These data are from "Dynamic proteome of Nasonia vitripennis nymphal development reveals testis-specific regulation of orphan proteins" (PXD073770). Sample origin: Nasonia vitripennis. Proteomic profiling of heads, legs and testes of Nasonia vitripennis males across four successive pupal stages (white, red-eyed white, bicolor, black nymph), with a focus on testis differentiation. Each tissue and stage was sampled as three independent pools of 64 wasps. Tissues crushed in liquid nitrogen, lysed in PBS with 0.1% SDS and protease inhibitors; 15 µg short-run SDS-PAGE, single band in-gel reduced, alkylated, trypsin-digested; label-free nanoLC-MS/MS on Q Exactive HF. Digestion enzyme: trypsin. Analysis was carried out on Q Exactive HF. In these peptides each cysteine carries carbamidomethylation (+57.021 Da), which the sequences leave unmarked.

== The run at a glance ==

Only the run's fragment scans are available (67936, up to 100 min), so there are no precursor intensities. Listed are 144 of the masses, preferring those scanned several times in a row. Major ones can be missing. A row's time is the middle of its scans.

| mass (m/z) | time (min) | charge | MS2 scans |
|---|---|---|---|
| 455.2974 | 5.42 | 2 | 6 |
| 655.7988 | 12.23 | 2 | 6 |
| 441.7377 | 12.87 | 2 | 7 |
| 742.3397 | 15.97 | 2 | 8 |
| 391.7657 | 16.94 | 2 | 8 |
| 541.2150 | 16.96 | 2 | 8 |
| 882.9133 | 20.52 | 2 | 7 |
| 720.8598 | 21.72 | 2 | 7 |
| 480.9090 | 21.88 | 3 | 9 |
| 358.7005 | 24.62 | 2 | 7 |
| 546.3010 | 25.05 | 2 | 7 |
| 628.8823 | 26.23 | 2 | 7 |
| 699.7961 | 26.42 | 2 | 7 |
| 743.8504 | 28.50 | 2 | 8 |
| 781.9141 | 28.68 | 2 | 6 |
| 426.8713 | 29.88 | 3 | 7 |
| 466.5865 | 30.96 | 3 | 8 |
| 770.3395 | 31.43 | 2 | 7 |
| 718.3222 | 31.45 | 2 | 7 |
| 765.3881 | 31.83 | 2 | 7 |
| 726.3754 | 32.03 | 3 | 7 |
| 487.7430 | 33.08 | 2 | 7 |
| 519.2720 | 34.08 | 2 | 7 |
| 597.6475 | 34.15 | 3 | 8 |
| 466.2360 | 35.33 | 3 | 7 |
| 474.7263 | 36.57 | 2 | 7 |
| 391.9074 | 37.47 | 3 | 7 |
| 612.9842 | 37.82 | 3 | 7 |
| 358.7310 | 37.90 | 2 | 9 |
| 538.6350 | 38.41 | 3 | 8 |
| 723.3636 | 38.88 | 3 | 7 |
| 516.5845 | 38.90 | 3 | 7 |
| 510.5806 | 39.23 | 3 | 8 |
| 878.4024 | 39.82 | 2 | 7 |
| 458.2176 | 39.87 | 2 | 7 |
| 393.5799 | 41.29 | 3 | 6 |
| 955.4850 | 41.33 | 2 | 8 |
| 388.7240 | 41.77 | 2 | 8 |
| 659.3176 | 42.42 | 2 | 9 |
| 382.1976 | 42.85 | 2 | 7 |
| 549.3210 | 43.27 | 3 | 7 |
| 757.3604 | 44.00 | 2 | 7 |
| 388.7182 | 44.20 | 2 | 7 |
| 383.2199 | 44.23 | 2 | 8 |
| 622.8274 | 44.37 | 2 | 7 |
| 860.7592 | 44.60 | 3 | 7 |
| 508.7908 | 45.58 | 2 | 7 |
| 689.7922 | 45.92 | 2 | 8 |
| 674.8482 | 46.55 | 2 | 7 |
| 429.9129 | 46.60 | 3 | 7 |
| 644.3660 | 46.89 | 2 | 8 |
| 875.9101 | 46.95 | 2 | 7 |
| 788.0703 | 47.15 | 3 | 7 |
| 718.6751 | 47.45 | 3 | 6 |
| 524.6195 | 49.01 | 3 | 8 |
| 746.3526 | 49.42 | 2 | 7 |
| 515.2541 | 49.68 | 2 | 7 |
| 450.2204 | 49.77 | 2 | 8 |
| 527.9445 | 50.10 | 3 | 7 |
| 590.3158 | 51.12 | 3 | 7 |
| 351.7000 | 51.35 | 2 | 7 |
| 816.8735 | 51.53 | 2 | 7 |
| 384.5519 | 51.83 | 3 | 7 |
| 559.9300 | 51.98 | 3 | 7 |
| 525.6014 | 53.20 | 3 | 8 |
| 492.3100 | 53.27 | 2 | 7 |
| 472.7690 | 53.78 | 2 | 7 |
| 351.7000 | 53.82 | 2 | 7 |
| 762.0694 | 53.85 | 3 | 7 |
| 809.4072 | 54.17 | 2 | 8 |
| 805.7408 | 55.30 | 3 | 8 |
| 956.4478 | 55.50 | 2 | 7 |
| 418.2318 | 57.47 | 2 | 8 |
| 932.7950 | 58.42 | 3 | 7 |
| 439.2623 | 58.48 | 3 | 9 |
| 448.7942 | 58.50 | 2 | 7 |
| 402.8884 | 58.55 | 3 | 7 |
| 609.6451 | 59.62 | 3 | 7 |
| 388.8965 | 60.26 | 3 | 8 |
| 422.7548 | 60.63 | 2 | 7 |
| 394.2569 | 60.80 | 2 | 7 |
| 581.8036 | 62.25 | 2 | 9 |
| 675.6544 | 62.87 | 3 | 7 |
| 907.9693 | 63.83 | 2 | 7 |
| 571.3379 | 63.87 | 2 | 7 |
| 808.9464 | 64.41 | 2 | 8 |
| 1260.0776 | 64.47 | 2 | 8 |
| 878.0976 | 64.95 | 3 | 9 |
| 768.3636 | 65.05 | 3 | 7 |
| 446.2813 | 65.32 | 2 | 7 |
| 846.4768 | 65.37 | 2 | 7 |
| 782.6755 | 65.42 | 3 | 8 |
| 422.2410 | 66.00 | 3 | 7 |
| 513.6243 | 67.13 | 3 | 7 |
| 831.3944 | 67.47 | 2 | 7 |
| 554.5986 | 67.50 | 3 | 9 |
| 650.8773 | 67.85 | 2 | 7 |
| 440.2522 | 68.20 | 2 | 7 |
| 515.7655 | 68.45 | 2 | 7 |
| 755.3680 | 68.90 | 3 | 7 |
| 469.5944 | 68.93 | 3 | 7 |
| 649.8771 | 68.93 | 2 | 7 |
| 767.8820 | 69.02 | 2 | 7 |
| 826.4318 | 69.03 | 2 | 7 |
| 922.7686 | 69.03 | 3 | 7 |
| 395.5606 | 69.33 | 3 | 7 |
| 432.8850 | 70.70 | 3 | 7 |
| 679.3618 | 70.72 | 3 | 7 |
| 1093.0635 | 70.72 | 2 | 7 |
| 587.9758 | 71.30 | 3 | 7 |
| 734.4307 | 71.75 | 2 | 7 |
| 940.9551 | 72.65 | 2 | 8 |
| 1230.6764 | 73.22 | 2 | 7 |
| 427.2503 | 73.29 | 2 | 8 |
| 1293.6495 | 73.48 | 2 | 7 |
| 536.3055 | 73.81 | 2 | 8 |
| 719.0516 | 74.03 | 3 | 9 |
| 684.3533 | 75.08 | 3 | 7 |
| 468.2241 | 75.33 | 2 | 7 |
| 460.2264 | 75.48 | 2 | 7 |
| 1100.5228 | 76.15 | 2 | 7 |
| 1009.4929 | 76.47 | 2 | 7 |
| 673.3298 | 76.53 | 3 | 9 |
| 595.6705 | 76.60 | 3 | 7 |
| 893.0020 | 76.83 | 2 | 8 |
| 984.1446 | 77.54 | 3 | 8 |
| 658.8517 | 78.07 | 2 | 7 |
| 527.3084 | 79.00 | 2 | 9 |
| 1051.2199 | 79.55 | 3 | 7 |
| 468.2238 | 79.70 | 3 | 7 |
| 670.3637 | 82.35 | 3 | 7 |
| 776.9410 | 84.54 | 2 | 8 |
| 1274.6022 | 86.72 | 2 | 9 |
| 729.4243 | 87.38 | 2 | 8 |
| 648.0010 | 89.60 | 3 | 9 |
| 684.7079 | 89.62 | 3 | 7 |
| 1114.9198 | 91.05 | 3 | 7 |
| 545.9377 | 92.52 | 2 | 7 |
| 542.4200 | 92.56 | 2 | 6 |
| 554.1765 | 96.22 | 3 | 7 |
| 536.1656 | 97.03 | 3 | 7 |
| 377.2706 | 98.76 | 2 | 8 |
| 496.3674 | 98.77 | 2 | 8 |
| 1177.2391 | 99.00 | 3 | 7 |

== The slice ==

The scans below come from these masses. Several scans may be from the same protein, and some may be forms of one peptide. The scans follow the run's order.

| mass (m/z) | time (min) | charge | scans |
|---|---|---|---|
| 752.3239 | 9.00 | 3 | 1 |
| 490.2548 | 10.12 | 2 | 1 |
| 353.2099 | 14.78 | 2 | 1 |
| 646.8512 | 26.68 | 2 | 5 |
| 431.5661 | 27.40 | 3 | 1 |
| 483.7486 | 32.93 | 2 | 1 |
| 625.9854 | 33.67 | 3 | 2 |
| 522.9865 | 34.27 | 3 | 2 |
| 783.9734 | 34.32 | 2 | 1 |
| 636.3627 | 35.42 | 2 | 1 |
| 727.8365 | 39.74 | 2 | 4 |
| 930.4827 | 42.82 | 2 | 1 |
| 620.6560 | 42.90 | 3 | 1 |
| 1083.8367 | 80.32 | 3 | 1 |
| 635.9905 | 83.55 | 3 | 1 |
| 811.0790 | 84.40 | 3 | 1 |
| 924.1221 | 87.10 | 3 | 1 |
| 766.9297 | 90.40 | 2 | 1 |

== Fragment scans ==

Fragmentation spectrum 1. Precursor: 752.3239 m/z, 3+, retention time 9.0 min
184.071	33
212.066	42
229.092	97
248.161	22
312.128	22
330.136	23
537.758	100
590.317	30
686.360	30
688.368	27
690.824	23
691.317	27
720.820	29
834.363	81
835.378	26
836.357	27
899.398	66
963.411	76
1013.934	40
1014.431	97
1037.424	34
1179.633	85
Ions assigned: [(212.066, "b2-NH3"), (229.092, "b2"), (248.161, "y2"), (312.128, "b3-H2O"), (330.136, "b3"), (690.824, "y13²⁺"), (834.363, "y16²⁺"), (836.357, "y8"), (963.411, "y18²⁺"), (1013.934, "y19²⁺"), (1037.424, "y10")]
Likeliest peptide: NNTEETGENKTNSGDSEAETK
Confidence: 0.90
Runners-up: -

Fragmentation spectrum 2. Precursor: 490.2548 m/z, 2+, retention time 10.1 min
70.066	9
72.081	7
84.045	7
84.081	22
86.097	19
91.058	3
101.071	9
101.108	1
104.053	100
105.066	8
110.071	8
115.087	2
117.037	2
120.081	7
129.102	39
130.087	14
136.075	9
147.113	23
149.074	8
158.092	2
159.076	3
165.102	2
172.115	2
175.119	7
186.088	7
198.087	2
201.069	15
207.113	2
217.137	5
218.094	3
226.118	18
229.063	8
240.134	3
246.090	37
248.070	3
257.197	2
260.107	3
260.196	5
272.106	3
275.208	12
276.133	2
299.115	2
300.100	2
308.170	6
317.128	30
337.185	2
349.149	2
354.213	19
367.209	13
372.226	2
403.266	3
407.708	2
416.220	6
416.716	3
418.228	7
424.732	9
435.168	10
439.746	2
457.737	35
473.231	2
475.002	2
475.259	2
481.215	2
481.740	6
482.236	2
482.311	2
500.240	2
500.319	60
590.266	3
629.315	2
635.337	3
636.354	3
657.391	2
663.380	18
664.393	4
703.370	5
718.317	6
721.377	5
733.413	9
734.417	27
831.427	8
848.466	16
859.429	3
Ions assigned: [(70.066, "imm. P"), (84.045, "imm. Q-NH3"), (84.081, "imm. K-NH3"), (101.071, "imm. Q"), (101.108, "imm. K"), (104.053, "imm. M"), (129.102, "y1-H2O"), (130.087, "y1-NH3"), (136.075, "imm. Y"), (147.113, "y1"), (158.092, "NA-CO internal"), (186.088, "NA internal"), (218.094, "a2"), (226.118, "PQ internal"), (229.063, "b2-NH3"), (246.090, "b2"), (257.197, "y2-H2O"), (275.208, "y2"), (299.115, "b3-H2O"), (300.100, "b3-NH3"), (317.128, "b3"), (349.149, "NAY internal"), (354.213, "PQK internal"), (403.266, "y3"), (416.220, "y7-NH3²⁺"), (424.732, "y7²⁺"), (481.740, "precursor-NH3²⁺"), (482.311, "y4-H2O"), (500.319, "y4"), (663.380, "y5"), (734.417, "y6"), (848.466, "y7")]
Likeliest peptide: MNAYPQKK
Confidence: 0.99
Runners-up: -

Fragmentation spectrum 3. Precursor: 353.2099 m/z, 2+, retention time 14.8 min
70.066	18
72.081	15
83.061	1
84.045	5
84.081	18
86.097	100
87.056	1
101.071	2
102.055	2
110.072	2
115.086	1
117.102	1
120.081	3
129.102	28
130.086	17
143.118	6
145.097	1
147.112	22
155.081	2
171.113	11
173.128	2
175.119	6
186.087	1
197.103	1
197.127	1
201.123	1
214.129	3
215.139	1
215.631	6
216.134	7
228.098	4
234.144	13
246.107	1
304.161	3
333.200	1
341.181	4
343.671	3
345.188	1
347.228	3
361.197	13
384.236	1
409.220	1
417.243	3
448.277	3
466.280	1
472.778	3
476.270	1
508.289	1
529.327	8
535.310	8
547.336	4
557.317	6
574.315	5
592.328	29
Ions assigned: [(84.081, "imm. K-NH3"), (86.097, "imm. L/I"), (129.102, "y1-H2O"), (130.086, "y1-NH3"), (143.118, "a2"), (147.112, "y1"), (171.113, "b2"), (173.128, "IS-CO internal"), (197.127, "TI-H2O internal"), (201.123, "IS internal"), (215.139, "TI internal"), (216.134, "y2-H2O"), (228.098, "GST-H2O internal"), (234.144, "y2"), (246.107, "GST internal"), (341.181, "b4-H2O"), (347.228, "y3"), (448.277, "y4"), (535.310, "y5"), (574.315, "y6-H2O"), (592.328, "y6")]
Likeliest peptide: LGSTISK
Confidence: 0.99
Runners-up: -

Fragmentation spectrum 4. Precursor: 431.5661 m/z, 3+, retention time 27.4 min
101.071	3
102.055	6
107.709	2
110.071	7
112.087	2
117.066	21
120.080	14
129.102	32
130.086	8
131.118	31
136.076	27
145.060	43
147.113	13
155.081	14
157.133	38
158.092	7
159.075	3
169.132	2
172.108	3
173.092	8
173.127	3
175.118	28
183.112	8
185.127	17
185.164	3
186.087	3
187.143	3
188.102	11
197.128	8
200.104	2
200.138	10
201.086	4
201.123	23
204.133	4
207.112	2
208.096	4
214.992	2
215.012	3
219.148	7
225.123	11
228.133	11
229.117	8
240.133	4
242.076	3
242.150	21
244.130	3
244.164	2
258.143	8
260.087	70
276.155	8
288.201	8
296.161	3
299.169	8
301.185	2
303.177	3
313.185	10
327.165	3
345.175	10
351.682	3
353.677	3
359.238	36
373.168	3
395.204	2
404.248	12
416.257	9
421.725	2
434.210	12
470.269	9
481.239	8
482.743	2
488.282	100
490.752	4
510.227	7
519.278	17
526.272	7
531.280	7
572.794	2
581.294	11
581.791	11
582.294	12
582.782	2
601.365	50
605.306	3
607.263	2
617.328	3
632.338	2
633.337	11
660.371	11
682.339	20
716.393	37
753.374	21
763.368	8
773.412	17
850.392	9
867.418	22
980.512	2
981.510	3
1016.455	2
Ions assigned: [(101.071, "imm. Q"), (102.055, "imm. E"), (129.102, "y1-H2O"), (130.086, "y1-NH3"), (136.076, "imm. Y"), (147.113, "y1"), (225.123, "b2-NH3"), (242.150, "b2"), (258.143, "y2-H2O"), (276.155, "y2"), (296.161, "b3-NH3"), (299.169, "ALN internal"), (313.185, "b3"), (373.168, "DKE internal"), (404.248, "y3"), (434.210, "y7²⁺"), (490.752, "y8²⁺"), (519.278, "y4"), (526.272, "y9²⁺"), (581.294, "y10-H2O²⁺"), (581.791, "y10-NH3²⁺"), (582.294, "y10-NH3²⁺ isotope"), (682.339, "y5"), (753.374, "y6"), (850.392, "y7-NH3"), (867.418, "y7"), (980.512, "y8")]
Likeliest peptide: LQALNAYDKEK
Confidence: 0.99
Runners-up: -

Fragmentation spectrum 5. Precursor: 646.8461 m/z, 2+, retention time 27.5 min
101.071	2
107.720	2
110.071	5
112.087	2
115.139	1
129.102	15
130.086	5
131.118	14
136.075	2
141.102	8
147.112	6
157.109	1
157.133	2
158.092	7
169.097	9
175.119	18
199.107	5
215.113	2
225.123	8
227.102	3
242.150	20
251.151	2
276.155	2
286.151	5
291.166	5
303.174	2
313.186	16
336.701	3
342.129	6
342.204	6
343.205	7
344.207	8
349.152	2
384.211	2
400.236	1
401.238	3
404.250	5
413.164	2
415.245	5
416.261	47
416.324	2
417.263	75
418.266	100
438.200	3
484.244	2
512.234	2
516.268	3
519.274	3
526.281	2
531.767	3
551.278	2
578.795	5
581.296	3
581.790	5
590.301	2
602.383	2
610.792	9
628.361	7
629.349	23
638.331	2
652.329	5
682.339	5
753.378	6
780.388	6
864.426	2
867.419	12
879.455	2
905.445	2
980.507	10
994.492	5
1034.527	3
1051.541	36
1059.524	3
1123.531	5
The same neutral mass as scan 4, in a different charge state and at about the same time. Shared peaks include scan 4's y1, y2, y3, y4, y5, y6, y7 and y8.
Ions assigned: [(101.071, "imm. Q"), (129.102, "y1-H2O"), (130.086, "y1-NH3"), (136.075, "imm. Y"), (147.112, "y1"), (225.123, "b2-NH3"), (242.150, "b2"), (276.155, "y2"), (313.186, "b3"), (349.152, "NAY internal"), (404.250, "y3"), (519.274, "y4"), (581.296, "y10-H2O²⁺"), (581.790, "y10-NH3²⁺"), (590.301, "y10²⁺"), (638.331, "precursor-NH3²⁺"), (682.339, "y5"), (753.378, "y6"), (867.419, "y7"), (980.507, "y8"), (1051.541, "y9")]
Likeliest peptide: LQALNAYDKEK
Confidence: 0.99
Runners-up: -

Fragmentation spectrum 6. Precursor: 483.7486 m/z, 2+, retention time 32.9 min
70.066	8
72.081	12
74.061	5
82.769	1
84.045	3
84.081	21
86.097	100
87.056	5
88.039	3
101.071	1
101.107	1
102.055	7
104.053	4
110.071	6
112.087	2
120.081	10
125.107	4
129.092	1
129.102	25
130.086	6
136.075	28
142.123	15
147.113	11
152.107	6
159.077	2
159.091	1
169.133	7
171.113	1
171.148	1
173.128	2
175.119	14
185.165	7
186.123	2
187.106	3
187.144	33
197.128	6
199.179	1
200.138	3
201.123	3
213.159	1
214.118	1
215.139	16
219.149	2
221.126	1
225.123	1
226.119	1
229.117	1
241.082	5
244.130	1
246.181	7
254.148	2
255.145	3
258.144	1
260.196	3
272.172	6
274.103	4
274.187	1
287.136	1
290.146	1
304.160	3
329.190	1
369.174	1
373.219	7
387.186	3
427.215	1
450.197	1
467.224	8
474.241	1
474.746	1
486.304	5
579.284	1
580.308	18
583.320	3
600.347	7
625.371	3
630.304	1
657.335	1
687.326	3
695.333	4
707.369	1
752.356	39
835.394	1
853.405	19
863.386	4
Ions assigned: [(74.061, "imm. T"), (84.045, "imm. E-H2O"), (86.097, "imm. L/I"), (88.039, "imm. D"), (102.055, "imm. E"), (112.087, "imm. R-NH3"), (136.075, "imm. Y"), (159.077, "TG internal"), (175.119, "y1"), (187.144, "a2"), (197.128, "b2-H2O"), (201.123, "DL-CO internal"), (215.139, "b2"), (229.117, "DL internal"), (254.148, "b3-H2O"), (274.103, "TGD internal"), (287.136, "y2-NH3"), (304.160, "y2"), (369.174, "b4-H2O"), (387.186, "b4"), (450.197, "y3-NH3"), (467.224, "y3"), (474.746, "precursor-H2O²⁺"), (580.308, "y4"), (695.333, "y5"), (752.356, "y6"), (835.394, "y7-H2O"), (853.405, "y7")]
Likeliest peptide: LTGDLYER
Confidence: 0.99
Runners-up: -

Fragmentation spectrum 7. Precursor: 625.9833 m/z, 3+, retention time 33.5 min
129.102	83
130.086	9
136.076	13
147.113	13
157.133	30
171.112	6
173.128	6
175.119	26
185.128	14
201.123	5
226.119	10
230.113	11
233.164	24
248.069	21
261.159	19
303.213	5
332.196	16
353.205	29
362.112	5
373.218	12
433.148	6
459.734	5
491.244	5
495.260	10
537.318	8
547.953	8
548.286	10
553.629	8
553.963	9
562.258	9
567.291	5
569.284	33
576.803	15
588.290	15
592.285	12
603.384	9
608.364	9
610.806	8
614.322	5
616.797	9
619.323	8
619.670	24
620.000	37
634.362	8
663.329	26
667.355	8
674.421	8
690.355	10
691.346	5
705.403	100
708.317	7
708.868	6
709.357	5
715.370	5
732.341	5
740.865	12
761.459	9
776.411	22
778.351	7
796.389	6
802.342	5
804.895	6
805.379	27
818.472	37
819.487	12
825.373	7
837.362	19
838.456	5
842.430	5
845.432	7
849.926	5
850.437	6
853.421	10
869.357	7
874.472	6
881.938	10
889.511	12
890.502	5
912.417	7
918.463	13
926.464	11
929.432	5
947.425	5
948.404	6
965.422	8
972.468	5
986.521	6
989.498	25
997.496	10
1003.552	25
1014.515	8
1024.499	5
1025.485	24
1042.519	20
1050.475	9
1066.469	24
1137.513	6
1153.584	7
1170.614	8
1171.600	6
Ions assigned: [(129.102, "y1-H2O"), (130.086, "y1-NH3"), (147.113, "y1"), (171.112, "b2"), (491.244, "y4"), (567.291, "y10²⁺"), (569.284, "y15³⁺"), (588.290, "y16³⁺"), (592.285, "y5"), (610.806, "y11²⁺"), (663.329, "y6"), (667.355, "y12²⁺"), (708.868, "y13-CH4SO²⁺"), (740.865, "y13²⁺"), (776.411, "y7"), (796.389, "y14-NH3²⁺"), (804.895, "y14²⁺"), (853.421, "y15²⁺"), (881.938, "y16²⁺")]
Likeliest peptide: LGPQM[+15.9949]LSNDKLATSQEK
Confidence: 0.90
Runners-up: -
Probably mixed in: AITQEEMDSVK (2+), giving b2 185.128, y6 708.317, y7 837.362, y8 965.422, y9 1066.469

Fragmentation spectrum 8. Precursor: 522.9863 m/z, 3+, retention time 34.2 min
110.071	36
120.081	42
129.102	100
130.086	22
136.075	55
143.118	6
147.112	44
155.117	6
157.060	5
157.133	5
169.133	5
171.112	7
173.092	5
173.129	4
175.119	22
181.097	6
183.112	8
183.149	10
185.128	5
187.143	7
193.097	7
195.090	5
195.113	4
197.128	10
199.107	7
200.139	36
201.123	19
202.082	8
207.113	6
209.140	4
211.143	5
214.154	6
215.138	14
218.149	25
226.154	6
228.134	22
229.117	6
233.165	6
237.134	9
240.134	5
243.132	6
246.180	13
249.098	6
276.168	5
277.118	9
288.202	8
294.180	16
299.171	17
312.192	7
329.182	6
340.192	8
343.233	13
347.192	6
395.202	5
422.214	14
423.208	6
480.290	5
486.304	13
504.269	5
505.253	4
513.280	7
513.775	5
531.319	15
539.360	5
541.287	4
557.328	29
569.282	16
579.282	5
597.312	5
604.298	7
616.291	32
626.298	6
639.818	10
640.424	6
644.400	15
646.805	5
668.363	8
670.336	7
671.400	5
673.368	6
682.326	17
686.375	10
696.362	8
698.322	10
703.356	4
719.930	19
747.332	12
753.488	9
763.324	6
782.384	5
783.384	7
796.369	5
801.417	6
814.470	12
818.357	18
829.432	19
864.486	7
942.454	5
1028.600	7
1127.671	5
Ions assigned: [(129.102, "y1-H2O"), (130.086, "y1-NH3"), (147.112, "y1"), (200.139, "y2-H2O"), (201.123, "y2-NH3"), (218.149, "y2"), (226.154, "b2"), (312.192, "b6-NH3²⁺"), (329.182, "y3-H2O"), (343.233, "TIK internal"), (347.192, "y3"), (480.290, "y13³⁺"), (539.360, "b5"), (557.328, "y5"), (668.363, "y6-H2O"), (671.400, "y12²⁺"), (686.375, "y6"), (719.930, "y13²⁺"), (753.488, "b7"), (814.470, "y7"), (1028.600, "y9"), (1127.671, "y10")]
Likeliest peptide: KPTIVTIKEPIEAK
Confidence: 0.99
Runners-up: -

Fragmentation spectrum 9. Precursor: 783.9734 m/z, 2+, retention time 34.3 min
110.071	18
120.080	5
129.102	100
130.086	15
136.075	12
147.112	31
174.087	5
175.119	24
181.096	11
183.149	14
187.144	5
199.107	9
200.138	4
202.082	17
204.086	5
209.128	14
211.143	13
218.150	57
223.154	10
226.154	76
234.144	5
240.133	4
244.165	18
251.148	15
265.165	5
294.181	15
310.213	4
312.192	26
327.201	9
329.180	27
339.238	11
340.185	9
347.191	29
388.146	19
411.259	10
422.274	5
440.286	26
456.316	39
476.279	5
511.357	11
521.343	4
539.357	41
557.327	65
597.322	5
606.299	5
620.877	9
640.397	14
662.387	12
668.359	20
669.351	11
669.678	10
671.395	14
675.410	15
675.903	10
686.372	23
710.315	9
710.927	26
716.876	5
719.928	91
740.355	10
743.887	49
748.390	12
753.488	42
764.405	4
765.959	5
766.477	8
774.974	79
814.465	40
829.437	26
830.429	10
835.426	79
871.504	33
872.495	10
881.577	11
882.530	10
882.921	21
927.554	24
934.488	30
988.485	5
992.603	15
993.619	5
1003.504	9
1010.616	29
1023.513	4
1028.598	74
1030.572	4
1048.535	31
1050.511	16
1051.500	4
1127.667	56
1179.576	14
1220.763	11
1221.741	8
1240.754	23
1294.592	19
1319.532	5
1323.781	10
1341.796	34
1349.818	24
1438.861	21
The same neutral mass as scan 8, in a different charge state and at about the same time. The peaks in common include scan 8's y3, y5, y6, y7, y9, y10, y12²⁺ and y13²⁺.
Ions assigned: [(129.102, "y1-H2O"), (130.086, "y1-NH3"), (147.112, "y1"), (181.096, "PT-H2O internal"), (183.149, "PI-CO internal"), (199.107, "PT internal"), (200.138, "y2-H2O"), (209.128, "b2-NH3"), (211.143, "PI internal"), (218.150, "y2"), (226.154, "b2"), (294.181, "PTI-H2O internal"), (312.192, "PTI internal"), (327.201, "b3"), (329.180, "y3-H2O"), (340.185, "EPI internal"), (347.191, "y3"), (411.259, "PTIV internal"), (422.274, "b4-H2O"), (440.286, "b4"), (511.357, "a5"), (521.343, "b5-H2O"), (539.357, "b5"), (557.327, "y5"), (620.877, "y11²⁺"), (640.397, "b6"), (662.387, "y12-H2O²⁺"), (668.359, "y6-H2O"), (669.351, "y6-NH3"), (671.395, "y12²⁺"), (675.410, "b12²⁺"), (686.372, "y6"), (710.927, "b13²⁺"), (719.928, "y13²⁺"), (753.488, "b7"), (774.974, "precursor-H2O²⁺"), (814.465, "y7"), (881.577, "b8"), (927.554, "y8"), (992.603, "b9-H2O"), (1010.616, "b9"), (1028.598, "y9"), (1127.667, "y10"), (1220.763, "b11"), (1240.754, "y11"), (1323.781, "y12-H2O"), (1341.796, "y12"), (1349.818, "b12"), (1438.861, "y13")]
Likeliest peptide: KPTIVTIKEPIEAK
Confidence: 0.99
Runners-up: -

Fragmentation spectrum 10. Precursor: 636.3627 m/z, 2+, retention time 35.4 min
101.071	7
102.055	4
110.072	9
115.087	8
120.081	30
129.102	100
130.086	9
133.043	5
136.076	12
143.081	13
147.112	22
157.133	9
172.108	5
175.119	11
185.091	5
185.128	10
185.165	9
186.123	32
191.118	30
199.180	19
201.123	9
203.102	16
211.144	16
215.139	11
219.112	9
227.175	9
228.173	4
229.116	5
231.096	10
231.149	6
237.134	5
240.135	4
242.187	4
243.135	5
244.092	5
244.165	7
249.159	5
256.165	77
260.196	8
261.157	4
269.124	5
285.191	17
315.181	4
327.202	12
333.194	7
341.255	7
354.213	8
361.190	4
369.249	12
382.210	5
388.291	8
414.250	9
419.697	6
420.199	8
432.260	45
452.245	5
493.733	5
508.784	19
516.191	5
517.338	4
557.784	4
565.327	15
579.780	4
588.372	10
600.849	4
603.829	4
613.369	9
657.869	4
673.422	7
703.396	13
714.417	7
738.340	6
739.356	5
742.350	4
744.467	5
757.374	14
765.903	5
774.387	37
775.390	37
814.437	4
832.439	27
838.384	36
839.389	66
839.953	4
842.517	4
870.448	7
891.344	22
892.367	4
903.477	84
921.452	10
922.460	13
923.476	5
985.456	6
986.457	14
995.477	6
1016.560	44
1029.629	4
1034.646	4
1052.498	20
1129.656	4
Ions assigned: [(102.055, "imm. E"), (115.087, "a2"), (129.102, "y1-H2O"), (130.086, "y1-NH3"), (143.081, "b2"), (147.112, "y1"), (228.173, "a3"), (242.187, "y2-H2O"), (256.165, "b3"), (260.196, "y2"), (341.255, "a4"), (369.249, "b4"), (388.291, "y3"), (452.245, "y8²⁺"), (508.784, "y9²⁺"), (517.338, "y4"), (565.327, "y10²⁺"), (588.372, "y5"), (600.849, "y11²⁺"), (703.396, "y6"), (814.437, "y7-H2O"), (832.439, "y7"), (903.477, "y8"), (1016.560, "y9")]
Likeliest peptide: AAIIAEDAEKIK
Confidence: 0.99
Runners-up: -
Probably mixed in: VGKFPFM[+15.9949]ANSR (2+), giving y1 175.119, b3 285.191, b4 432.260, y7 838.384, y8 985.456

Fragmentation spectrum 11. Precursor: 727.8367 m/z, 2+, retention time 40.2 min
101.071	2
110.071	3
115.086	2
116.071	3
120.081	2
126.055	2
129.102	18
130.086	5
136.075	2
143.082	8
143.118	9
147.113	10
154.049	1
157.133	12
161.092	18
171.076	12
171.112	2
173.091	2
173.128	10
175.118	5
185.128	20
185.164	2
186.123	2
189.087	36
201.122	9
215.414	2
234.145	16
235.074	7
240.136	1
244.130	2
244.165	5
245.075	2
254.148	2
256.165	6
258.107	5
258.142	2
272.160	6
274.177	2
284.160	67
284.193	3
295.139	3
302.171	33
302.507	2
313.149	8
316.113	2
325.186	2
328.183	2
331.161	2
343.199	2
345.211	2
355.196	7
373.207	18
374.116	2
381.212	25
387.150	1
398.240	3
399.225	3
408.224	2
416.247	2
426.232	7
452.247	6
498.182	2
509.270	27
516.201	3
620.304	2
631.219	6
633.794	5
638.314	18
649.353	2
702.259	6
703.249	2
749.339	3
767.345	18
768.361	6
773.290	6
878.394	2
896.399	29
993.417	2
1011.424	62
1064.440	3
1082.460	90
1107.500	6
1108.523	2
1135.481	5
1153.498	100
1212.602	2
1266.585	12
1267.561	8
Ions assigned: [(115.086, "AA-CO internal"), (120.081, "imm. F"), (129.102, "y1-H2O"), (130.086, "y1-NH3"), (143.082, "AA internal"), (147.113, "y1"), (157.133, "IA-CO internal"), (161.092, "a2"), (171.076, "b2-H2O"), (173.128, "SI-CO internal"), (185.128, "IA internal"), (189.087, "b2"), (201.122, "SI internal"), (234.145, "y2"), (245.075, "DE internal"), (254.148, "SIA-H2O internal"), (256.165, "IAA internal"), (258.107, "AAD internal"), (272.160, "SIA internal"), (274.177, "a3"), (284.160, "b3-H2O"), (302.171, "b3"), (316.113, "ADE internal"), (343.199, "SIAA internal"), (345.211, "a4"), (355.196, "b4-H2O"), (373.207, "b4"), (374.116, "DEE internal"), (381.212, "y3"), (387.150, "AADE internal"), (426.232, "b5-H2O"), (452.247, "y4"), (509.270, "y5"), (620.304, "y6-H2O"), (633.794, "y12²⁺"), (638.314, "y6"), (749.339, "y7-H2O"), (878.394, "y8-H2O"), (896.399, "y8"), (993.417, "y9-H2O"), (1011.424, "y9"), (1082.460, "y10"), (1135.481, "y11-H2O"), (1153.498, "y11"), (1266.585, "y12")]
Likeliest peptide: TSIAADEEEGAFSK
Confidence: 0.99
Runners-up: -

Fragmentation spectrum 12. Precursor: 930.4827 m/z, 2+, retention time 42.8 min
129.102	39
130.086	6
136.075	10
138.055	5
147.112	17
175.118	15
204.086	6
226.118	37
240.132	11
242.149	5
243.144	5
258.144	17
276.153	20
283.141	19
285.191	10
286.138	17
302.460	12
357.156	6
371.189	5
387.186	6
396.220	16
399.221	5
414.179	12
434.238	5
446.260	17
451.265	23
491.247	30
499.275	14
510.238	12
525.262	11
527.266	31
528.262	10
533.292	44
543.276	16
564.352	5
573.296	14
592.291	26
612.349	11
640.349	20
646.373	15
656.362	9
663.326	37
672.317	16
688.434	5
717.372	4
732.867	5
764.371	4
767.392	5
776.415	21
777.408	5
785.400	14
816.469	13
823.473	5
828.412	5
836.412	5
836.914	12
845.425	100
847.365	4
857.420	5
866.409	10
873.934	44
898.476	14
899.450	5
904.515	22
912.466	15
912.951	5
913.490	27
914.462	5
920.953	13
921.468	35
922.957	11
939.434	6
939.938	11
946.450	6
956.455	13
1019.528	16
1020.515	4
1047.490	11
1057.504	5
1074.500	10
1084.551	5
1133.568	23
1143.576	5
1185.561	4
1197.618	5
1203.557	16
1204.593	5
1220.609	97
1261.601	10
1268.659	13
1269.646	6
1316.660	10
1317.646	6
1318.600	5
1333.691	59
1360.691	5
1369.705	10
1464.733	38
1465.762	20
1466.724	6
Compared with scan 7, the neutral mass is about 15.98 Da lighter. The peaks in common include that scan's y1, y4, y5, y6 and y7. Shifted by that mass, divided by the ion's charge: that scan's y13²⁺ to 732.867, y15²⁺ to 845.425, y16²⁺ to 873.934.
Ions assigned: [(129.102, "y1-H2O"), (130.086, "y1-NH3"), (147.112, "y1"), (226.118, "PQ internal"), (258.144, "y2-H2O"), (276.153, "y2"), (283.141, "GPQ internal"), (357.156, "PQM internal"), (387.186, "y3-NH3"), (396.220, "b4"), (414.179, "GPQM internal"), (491.247, "y4"), (510.238, "b5-NH3"), (527.266, "b5"), (592.291, "y5"), (612.349, "a6"), (640.349, "b6"), (663.326, "y6"), (732.867, "y13²⁺"), (776.415, "y7"), (836.412, "y15-H2O²⁺"), (836.914, "y15-NH3²⁺"), (845.425, "y15²⁺"), (857.420, "b16²⁺"), (873.934, "y16²⁺"), (904.515, "y8"), (921.468, "precursor-H2O²⁺"), (939.434, "b9-NH3"), (956.455, "b9"), (1019.528, "y9"), (1084.551, "b10"), (1133.568, "y10"), (1197.618, "b11"), (1220.609, "y11"), (1268.659, "b12"), (1316.660, "y12-NH3"), (1333.691, "y12"), (1369.705, "b13"), (1464.733, "y13")]
Likeliest peptide: LGPQMLSNDKLATSQEK
Confidence: 0.99
Runners-up: -

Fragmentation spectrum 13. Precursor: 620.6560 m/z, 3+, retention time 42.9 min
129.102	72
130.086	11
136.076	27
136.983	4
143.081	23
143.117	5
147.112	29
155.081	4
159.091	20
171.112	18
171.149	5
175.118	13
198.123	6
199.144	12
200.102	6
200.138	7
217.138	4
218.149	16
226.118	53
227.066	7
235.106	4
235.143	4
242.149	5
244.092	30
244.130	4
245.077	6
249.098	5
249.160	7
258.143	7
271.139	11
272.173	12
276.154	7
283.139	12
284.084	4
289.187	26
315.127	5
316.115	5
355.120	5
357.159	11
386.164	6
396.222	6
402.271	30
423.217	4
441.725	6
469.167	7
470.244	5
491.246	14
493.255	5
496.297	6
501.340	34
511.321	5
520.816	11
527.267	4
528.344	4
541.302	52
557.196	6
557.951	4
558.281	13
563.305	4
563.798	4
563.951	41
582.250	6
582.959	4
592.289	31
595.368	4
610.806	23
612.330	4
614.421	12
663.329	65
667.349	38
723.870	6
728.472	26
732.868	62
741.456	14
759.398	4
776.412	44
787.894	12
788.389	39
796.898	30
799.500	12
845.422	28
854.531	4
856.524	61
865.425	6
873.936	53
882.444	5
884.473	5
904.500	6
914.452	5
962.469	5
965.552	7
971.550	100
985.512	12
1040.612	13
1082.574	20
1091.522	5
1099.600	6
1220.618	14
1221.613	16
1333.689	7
Same neutral mass as scan 12, at another charge and at about the same time. Shared peaks include that scan's y6, y7, y8, y11, y12, y13²⁺, y15²⁺ and y16²⁺.
Ions assigned: [(129.102, "y1-H2O"), (130.086, "y1-NH3"), (143.117, "a2"), (147.112, "y1"), (171.112, "b2"), (258.143, "y2-H2O"), (276.154, "y2"), (283.139, "GPQ internal"), (357.159, "PQM internal"), (396.222, "b4"), (470.244, "PQML internal"), (491.246, "y4"), (527.267, "b5"), (558.281, "y10-H2O²⁺"), (563.951, "y15³⁺"), (582.959, "y16³⁺"), (592.289, "y5"), (610.806, "y11²⁺"), (663.329, "y6"), (667.349, "y12²⁺"), (723.870, "y13-H2O²⁺"), (732.868, "y13²⁺"), (776.412, "y7"), (787.894, "y14-H2O²⁺"), (788.389, "y14-NH3²⁺"), (796.898, "y14²⁺"), (845.422, "y15²⁺"), (865.425, "y16-NH3²⁺"), (873.936, "y16²⁺"), (904.500, "y8"), (1220.618, "y11"), (1221.613, "y11 isotope"), (1333.689, "y12")]
Likeliest peptide: LGPQMLSNDKLATSQEK
Confidence: 0.99
Runners-up: -
Probably mixed in: AAQDGANIVLAAK (2+), giving b2 143.081, y2 218.149, b3 271.139, y3 289.187, b4 386.164, y4 402.271, y5 501.340, y6 614.421, y8 799.500, y9 856.524, y10 971.550, y11 1099.600

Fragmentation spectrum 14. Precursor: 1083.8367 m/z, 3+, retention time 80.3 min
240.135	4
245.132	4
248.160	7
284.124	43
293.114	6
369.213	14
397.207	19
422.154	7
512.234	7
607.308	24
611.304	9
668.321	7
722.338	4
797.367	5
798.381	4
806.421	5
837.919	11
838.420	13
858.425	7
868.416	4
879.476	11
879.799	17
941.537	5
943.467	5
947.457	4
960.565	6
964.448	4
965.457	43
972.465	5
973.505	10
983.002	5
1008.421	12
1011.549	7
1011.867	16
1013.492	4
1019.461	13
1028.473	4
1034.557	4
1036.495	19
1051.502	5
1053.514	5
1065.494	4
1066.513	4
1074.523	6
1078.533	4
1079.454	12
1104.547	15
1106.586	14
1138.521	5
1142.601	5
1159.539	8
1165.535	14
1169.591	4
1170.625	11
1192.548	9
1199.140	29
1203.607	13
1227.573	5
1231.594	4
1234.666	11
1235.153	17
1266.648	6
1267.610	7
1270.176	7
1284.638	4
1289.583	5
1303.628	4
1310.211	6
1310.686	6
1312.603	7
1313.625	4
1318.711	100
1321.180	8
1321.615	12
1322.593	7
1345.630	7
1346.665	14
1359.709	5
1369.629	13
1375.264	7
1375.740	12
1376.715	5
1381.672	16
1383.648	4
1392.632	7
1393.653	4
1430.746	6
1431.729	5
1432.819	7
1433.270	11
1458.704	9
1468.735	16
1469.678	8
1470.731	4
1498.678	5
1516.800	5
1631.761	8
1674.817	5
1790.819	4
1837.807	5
Ions assigned: [(668.321, "y5"), (797.367, "y6"), (943.467, "b8"), (947.457, "y8-H2O"), (965.457, "y8"), (1019.461, "y9-NH3"), (1036.495, "y9"), (1159.539, "b10"), (1165.535, "y10"), (1312.603, "y11"), (1345.630, "b11"), (1369.629, "y12"), (1458.704, "b12"), (1498.678, "y13")]
Likeliest peptide: IKQACNEVSEWLYEEGFEAPAETYEQK as its M+1 isotope
Confidence: 0.99
Runners-up: -

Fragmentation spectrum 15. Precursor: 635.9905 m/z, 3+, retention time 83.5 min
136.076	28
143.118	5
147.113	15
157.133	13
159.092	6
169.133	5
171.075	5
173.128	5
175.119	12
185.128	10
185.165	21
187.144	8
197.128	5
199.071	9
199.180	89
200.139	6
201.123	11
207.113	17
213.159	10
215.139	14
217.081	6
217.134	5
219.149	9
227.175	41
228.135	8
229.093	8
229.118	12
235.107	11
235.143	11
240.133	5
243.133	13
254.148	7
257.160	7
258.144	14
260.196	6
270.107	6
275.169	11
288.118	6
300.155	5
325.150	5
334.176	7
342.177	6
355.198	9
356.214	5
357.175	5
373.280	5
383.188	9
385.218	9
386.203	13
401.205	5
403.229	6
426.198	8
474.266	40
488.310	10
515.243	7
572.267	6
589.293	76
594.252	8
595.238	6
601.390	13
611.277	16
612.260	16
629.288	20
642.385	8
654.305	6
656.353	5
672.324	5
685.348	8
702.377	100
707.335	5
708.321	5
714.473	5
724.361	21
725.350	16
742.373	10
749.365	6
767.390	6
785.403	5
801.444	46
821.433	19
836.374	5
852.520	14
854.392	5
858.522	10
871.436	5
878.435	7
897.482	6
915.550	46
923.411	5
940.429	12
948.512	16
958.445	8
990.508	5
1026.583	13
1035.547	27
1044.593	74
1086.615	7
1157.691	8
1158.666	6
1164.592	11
Ions assigned: [(147.113, "y1"), (157.133, "AL-CO internal"), (185.128, "AL internal"), (185.165, "VI-CO internal"), (199.071, "b2-H2O"), (200.139, "LN-CO internal"), (201.123, "ID-CO internal"), (207.113, "SF-CO internal"), (213.159, "VI internal"), (215.139, "LE-CO internal"), (217.081, "b2"), (228.135, "LN internal"), (229.093, "NN internal"), (229.118, "ID internal"), (235.107, "SF internal"), (243.133, "LE internal"), (257.160, "y2-H2O"), (258.144, "y2-NH3"), (270.107, "b3-H2O"), (275.169, "y2"), (288.118, "b3"), (300.155, "IDA internal"), (334.176, "SFV internal"), (342.177, "LNN internal"), (357.175, "NLE internal"), (383.188, "b4-H2O"), (385.218, "y3-H2O"), (386.203, "y3-NH3"), (401.205, "b4"), (403.229, "y3"), (474.266, "y4"), (515.243, "b5"), (572.267, "y5-NH3"), (589.293, "y5"), (611.277, "b6-H2O"), (612.260, "b6-NH3"), (629.288, "b6"), (685.348, "y6-NH3"), (702.377, "y6"), (724.361, "b7-H2O"), (725.350, "b7-NH3"), (742.373, "b7"), (801.444, "y7"), (854.392, "b8-NH3"), (940.429, "b9-H2O"), (948.512, "y8"), (958.445, "b9"), (1035.547, "y9"), (1164.592, "y10")]
Likeliest peptide: ESALNNLESFVIDAQQK
Confidence: 0.99
Runners-up: -
Probably mixed in: LLEGGSLLDIIK (2+), giving b2 227.175, y2 260.196, b3 356.214, y3 373.280, y4 488.310, y5 601.390, y6 714.473, y8 858.522, y9 915.550, y10 1044.593

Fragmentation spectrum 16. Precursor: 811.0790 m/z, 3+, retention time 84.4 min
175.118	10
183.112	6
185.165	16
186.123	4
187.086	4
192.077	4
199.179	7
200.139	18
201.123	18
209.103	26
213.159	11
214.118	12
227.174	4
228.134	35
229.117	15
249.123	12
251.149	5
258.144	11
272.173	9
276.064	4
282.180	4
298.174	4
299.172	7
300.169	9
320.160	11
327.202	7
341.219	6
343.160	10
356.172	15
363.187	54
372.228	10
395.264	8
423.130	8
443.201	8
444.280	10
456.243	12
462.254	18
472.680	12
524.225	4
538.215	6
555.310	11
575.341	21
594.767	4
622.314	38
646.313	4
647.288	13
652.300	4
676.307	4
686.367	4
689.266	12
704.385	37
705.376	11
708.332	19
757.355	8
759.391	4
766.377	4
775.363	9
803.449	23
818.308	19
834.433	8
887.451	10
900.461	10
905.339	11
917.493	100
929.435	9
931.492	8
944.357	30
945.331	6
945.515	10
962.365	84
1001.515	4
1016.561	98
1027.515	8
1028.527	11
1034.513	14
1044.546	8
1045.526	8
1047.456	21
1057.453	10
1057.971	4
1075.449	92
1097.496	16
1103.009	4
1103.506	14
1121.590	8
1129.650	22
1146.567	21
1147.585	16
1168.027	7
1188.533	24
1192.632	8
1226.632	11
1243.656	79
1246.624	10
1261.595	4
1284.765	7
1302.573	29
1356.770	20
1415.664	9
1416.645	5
Ions assigned: [(185.165, "LV-CO internal"), (186.123, "VN-CO internal"), (199.179, "IL-CO internal"), (200.139, "LN-CO internal"), (201.123, "VE-CO internal"), (209.103, "b2"), (213.159, "LV internal"), (214.118, "VN internal"), (227.174, "IL internal"), (228.134, "LN internal"), (229.117, "VE internal"), (258.144, "y2-H2O"), (327.202, "NLV internal"), (341.219, "ILN internal"), (343.160, "NVE internal"), (356.172, "b3"), (363.187, "y3"), (443.201, "b4"), (456.243, "NVEL internal"), (462.254, "y4"), (472.680, "b9-H2O²⁺"), (575.341, "y5"), (594.767, "b11²⁺"), (686.367, "y6-H2O"), (689.266, "b6"), (704.385, "y6"), (708.332, "b13²⁺"), (803.449, "y7"), (818.308, "b7"), (900.461, "y8-NH3"), (905.339, "b8"), (917.493, "y8"), (944.357, "b9-H2O"), (962.365, "b9"), (1016.561, "y9"), (1047.456, "a10"), (1057.453, "b10-H2O"), (1075.449, "b10"), (1129.650, "y10"), (1188.533, "b11"), (1302.573, "b12"), (1356.770, "y12"), (1415.664, "b13")]
Likeliest peptide: AHFSMDESGILNLVNVELVSEK
Confidence: 0.99
Runners-up: -

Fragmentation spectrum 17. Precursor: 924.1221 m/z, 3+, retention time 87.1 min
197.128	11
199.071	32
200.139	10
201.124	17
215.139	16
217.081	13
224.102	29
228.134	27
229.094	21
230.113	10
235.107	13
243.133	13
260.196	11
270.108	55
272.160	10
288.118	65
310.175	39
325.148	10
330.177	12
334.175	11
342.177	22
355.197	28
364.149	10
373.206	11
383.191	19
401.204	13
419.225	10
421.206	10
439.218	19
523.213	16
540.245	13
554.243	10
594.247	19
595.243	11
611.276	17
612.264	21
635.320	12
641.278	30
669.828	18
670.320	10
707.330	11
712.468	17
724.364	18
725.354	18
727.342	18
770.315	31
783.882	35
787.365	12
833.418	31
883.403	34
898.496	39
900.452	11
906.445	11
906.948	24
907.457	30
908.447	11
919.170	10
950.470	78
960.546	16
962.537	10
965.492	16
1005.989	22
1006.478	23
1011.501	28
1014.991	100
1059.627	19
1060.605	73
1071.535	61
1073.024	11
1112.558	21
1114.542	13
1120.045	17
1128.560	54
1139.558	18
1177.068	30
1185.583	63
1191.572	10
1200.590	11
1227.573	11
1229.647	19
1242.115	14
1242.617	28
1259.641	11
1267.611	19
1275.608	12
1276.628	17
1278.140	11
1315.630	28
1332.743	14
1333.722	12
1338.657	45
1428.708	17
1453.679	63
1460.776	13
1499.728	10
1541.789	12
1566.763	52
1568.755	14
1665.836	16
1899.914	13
Compared with scan 15, the neutral mass is about 864.39 Da heavier. Recurring here: that scan's b2, b3 and b4. Moved by the same mass: scan 15's y1 to 1011.501 (y8 here), y2 to 1139.558 (y9 here), y3 to 1267.611 (y10 here), y4 to 1338.657 (y11 here), y5 to 1453.679 (y12 here).
Ions assigned: [(199.071, "b2-H2O"), (200.139, "LN-CO internal"), (215.139, "LE-CO internal"), (217.081, "b2"), (228.134, "LN internal"), (229.094, "NN internal"), (243.133, "LE internal"), (270.108, "b3-H2O"), (272.160, "SAL internal"), (288.118, "b3"), (310.175, "y2"), (334.175, "SFV internal"), (342.177, "LNN internal"), (364.149, "ESF internal"), (373.206, "a4"), (383.191, "b4-H2O"), (401.204, "b4"), (421.206, "y3-H2O"), (439.218, "y3"), (554.243, "y4"), (611.276, "b6-H2O"), (612.264, "b6-NH3"), (641.278, "y5"), (669.828, "y11²⁺"), (724.364, "b7-H2O"), (725.354, "b7-NH3"), (727.342, "y12²⁺"), (770.315, "y6"), (783.882, "y13²⁺"), (833.418, "y14²⁺"), (883.403, "y7"), (906.948, "y15²⁺"), (907.457, "y15²⁺ isotope"), (950.470, "y16²⁺"), (1005.989, "y17-H2O²⁺"), (1006.478, "y17-NH3²⁺"), (1011.501, "y8"), (1014.991, "y17²⁺"), (1071.535, "y18²⁺"), (1120.045, "y19-NH3²⁺"), (1128.560, "y19²⁺"), (1139.558, "y9"), (1177.068, "y20-NH3²⁺"), (1185.583, "y20²⁺"), (1242.115, "y21²⁺"), (1242.617, "y21²⁺ isotope"), (1267.611, "y10"), (1338.657, "y11"), (1453.679, "y12"), (1566.763, "y13"), (1665.836, "y14"), (1899.914, "y16")]
Likeliest peptide: ESALNNLESFVIDAQQKLESDEYK
Confidence: 0.99
Runners-up: -
Probably mixed in: FSLALDEDEDPLEILK (2+), giving b2 235.107, y2 260.196, b4 419.225, y10 1200.590, y11 1315.630, y12 1428.708

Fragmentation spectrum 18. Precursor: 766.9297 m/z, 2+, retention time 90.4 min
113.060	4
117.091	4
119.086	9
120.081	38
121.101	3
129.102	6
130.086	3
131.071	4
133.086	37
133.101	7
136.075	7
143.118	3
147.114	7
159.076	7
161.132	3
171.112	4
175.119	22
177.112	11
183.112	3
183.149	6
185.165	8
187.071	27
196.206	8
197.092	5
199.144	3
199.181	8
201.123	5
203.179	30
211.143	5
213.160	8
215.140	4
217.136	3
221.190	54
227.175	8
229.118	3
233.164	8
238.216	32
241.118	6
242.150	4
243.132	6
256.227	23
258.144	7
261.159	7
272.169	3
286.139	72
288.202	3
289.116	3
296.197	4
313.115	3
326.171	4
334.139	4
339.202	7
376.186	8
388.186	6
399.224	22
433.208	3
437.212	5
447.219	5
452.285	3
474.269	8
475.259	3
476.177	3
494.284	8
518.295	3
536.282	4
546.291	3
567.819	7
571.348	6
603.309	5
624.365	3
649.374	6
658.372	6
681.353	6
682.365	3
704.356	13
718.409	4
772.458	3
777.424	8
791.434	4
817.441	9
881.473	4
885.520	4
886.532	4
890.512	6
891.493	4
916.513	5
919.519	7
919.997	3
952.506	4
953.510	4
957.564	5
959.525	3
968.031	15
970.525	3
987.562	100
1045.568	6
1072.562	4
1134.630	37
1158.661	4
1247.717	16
Ions assigned: [(120.081, "imm. F"), (143.118, "AV-CO internal"), (159.076, "a2"), (171.112, "AV internal"), (175.119, "y1"), (183.149, "PI-CO internal"), (185.165, "VL-CO internal"), (187.071, "b2"), (211.143, "PI internal"), (213.160, "VL internal"), (233.164, "LF-CO internal"), (242.150, "IQ internal"), (258.144, "a3"), (261.159, "LF internal"), (286.139, "b3"), (339.202, "PIQ internal"), (399.224, "b4"), (437.212, "y3"), (452.285, "PIQI internal"), (494.284, "y8²⁺"), (518.295, "a5"), (536.282, "y4"), (546.291, "b5"), (567.819, "y9²⁺"), (624.365, "y10²⁺"), (777.424, "y6"), (890.512, "y7"), (987.562, "y8"), (1134.630, "y9"), (1247.717, "y10")]
Likeliest peptide: DAVLFPIQIVFDR
Confidence: 0.99
Runners-up: -

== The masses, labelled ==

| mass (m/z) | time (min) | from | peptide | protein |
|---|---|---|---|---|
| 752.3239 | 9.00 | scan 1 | NNTEETGENKTNSGDSEAETK | Hypoxia up-regulated protein 1 (A0A7M7H442) |
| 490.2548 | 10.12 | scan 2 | MNAYPQKK | Hypoxia up-regulated protein 1 (A0A7M7H442) |
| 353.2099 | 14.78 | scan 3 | LGSTISK | Hypoxia up-regulated protein 1 (A0A7M7H442) |
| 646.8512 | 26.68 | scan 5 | LQALNAYDKEK | Hypoxia up-regulated protein 1 (A0A7M7H442) |
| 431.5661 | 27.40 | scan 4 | LQALNAYDKEK | Hypoxia up-regulated protein 1 (A0A7M7H442) |
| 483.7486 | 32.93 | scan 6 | LTGDLYER | Hypoxia up-regulated protein 1 (A0A7M7H442) |
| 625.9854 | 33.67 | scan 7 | LGPQM[+15.9949]LSNDKLATSQEK | Hypoxia up-regulated protein 1 (A0A7M7H442) |
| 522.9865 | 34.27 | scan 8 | KPTIVTIKEPIEAK | Hypoxia up-regulated protein 1 (A0A7M7H442) |
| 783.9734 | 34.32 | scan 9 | KPTIVTIKEPIEAK | Hypoxia up-regulated protein 1 (A0A7M7H442) |
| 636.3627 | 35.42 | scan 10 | AAIIAEDAEKIK | Hypoxia up-regulated protein 1 (A0A7M7H442) |
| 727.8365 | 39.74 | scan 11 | TSIAADEEEGAFSK | Hypoxia up-regulated protein 1 (A0A7M7H442) |
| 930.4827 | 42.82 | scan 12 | LGPQMLSNDKLATSQEK | Hypoxia up-regulated protein 1 (A0A7M7H442) |
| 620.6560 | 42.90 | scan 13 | LGPQMLSNDKLATSQEK | Hypoxia up-regulated protein 1 (A0A7M7H442) |
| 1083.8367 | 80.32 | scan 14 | IKQACNEVSEWLYEEGFEAPAETYEQK as its M+1 isotope | Hypoxia up-regulated protein 1 (A0A7M7H442) |
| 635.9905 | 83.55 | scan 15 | ESALNNLESFVIDAQQK | Hypoxia up-regulated protein 1 (A0A7M7H442) |
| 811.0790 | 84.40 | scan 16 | AHFSMDESGILNLVNVELVSEK | Hypoxia up-regulated protein 1 (A0A7M7H442) |
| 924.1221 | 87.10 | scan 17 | ESALNNLESFVIDAQQKLESDEYK | Hypoxia up-regulated protein 1 (A0A7M7H442) |
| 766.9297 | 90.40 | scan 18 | DAVLFPIQIVFDR | Hypoxia up-regulated protein 1 (A0A7M7H442) |

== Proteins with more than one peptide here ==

- Scans 1, 2, 3, 4, 5, 6, 7, 8, 9, 10, 11, 12, 13, 14, 15, 16, 17 and 18: 14 peptides of Hypoxia up-regulated protein 1 (A0A7M7H442). These scans cover residues 433-445, 462-469, 532-574, 640-653, 657-684, 688-748, 755-762 and 872-892 of its 938 residues.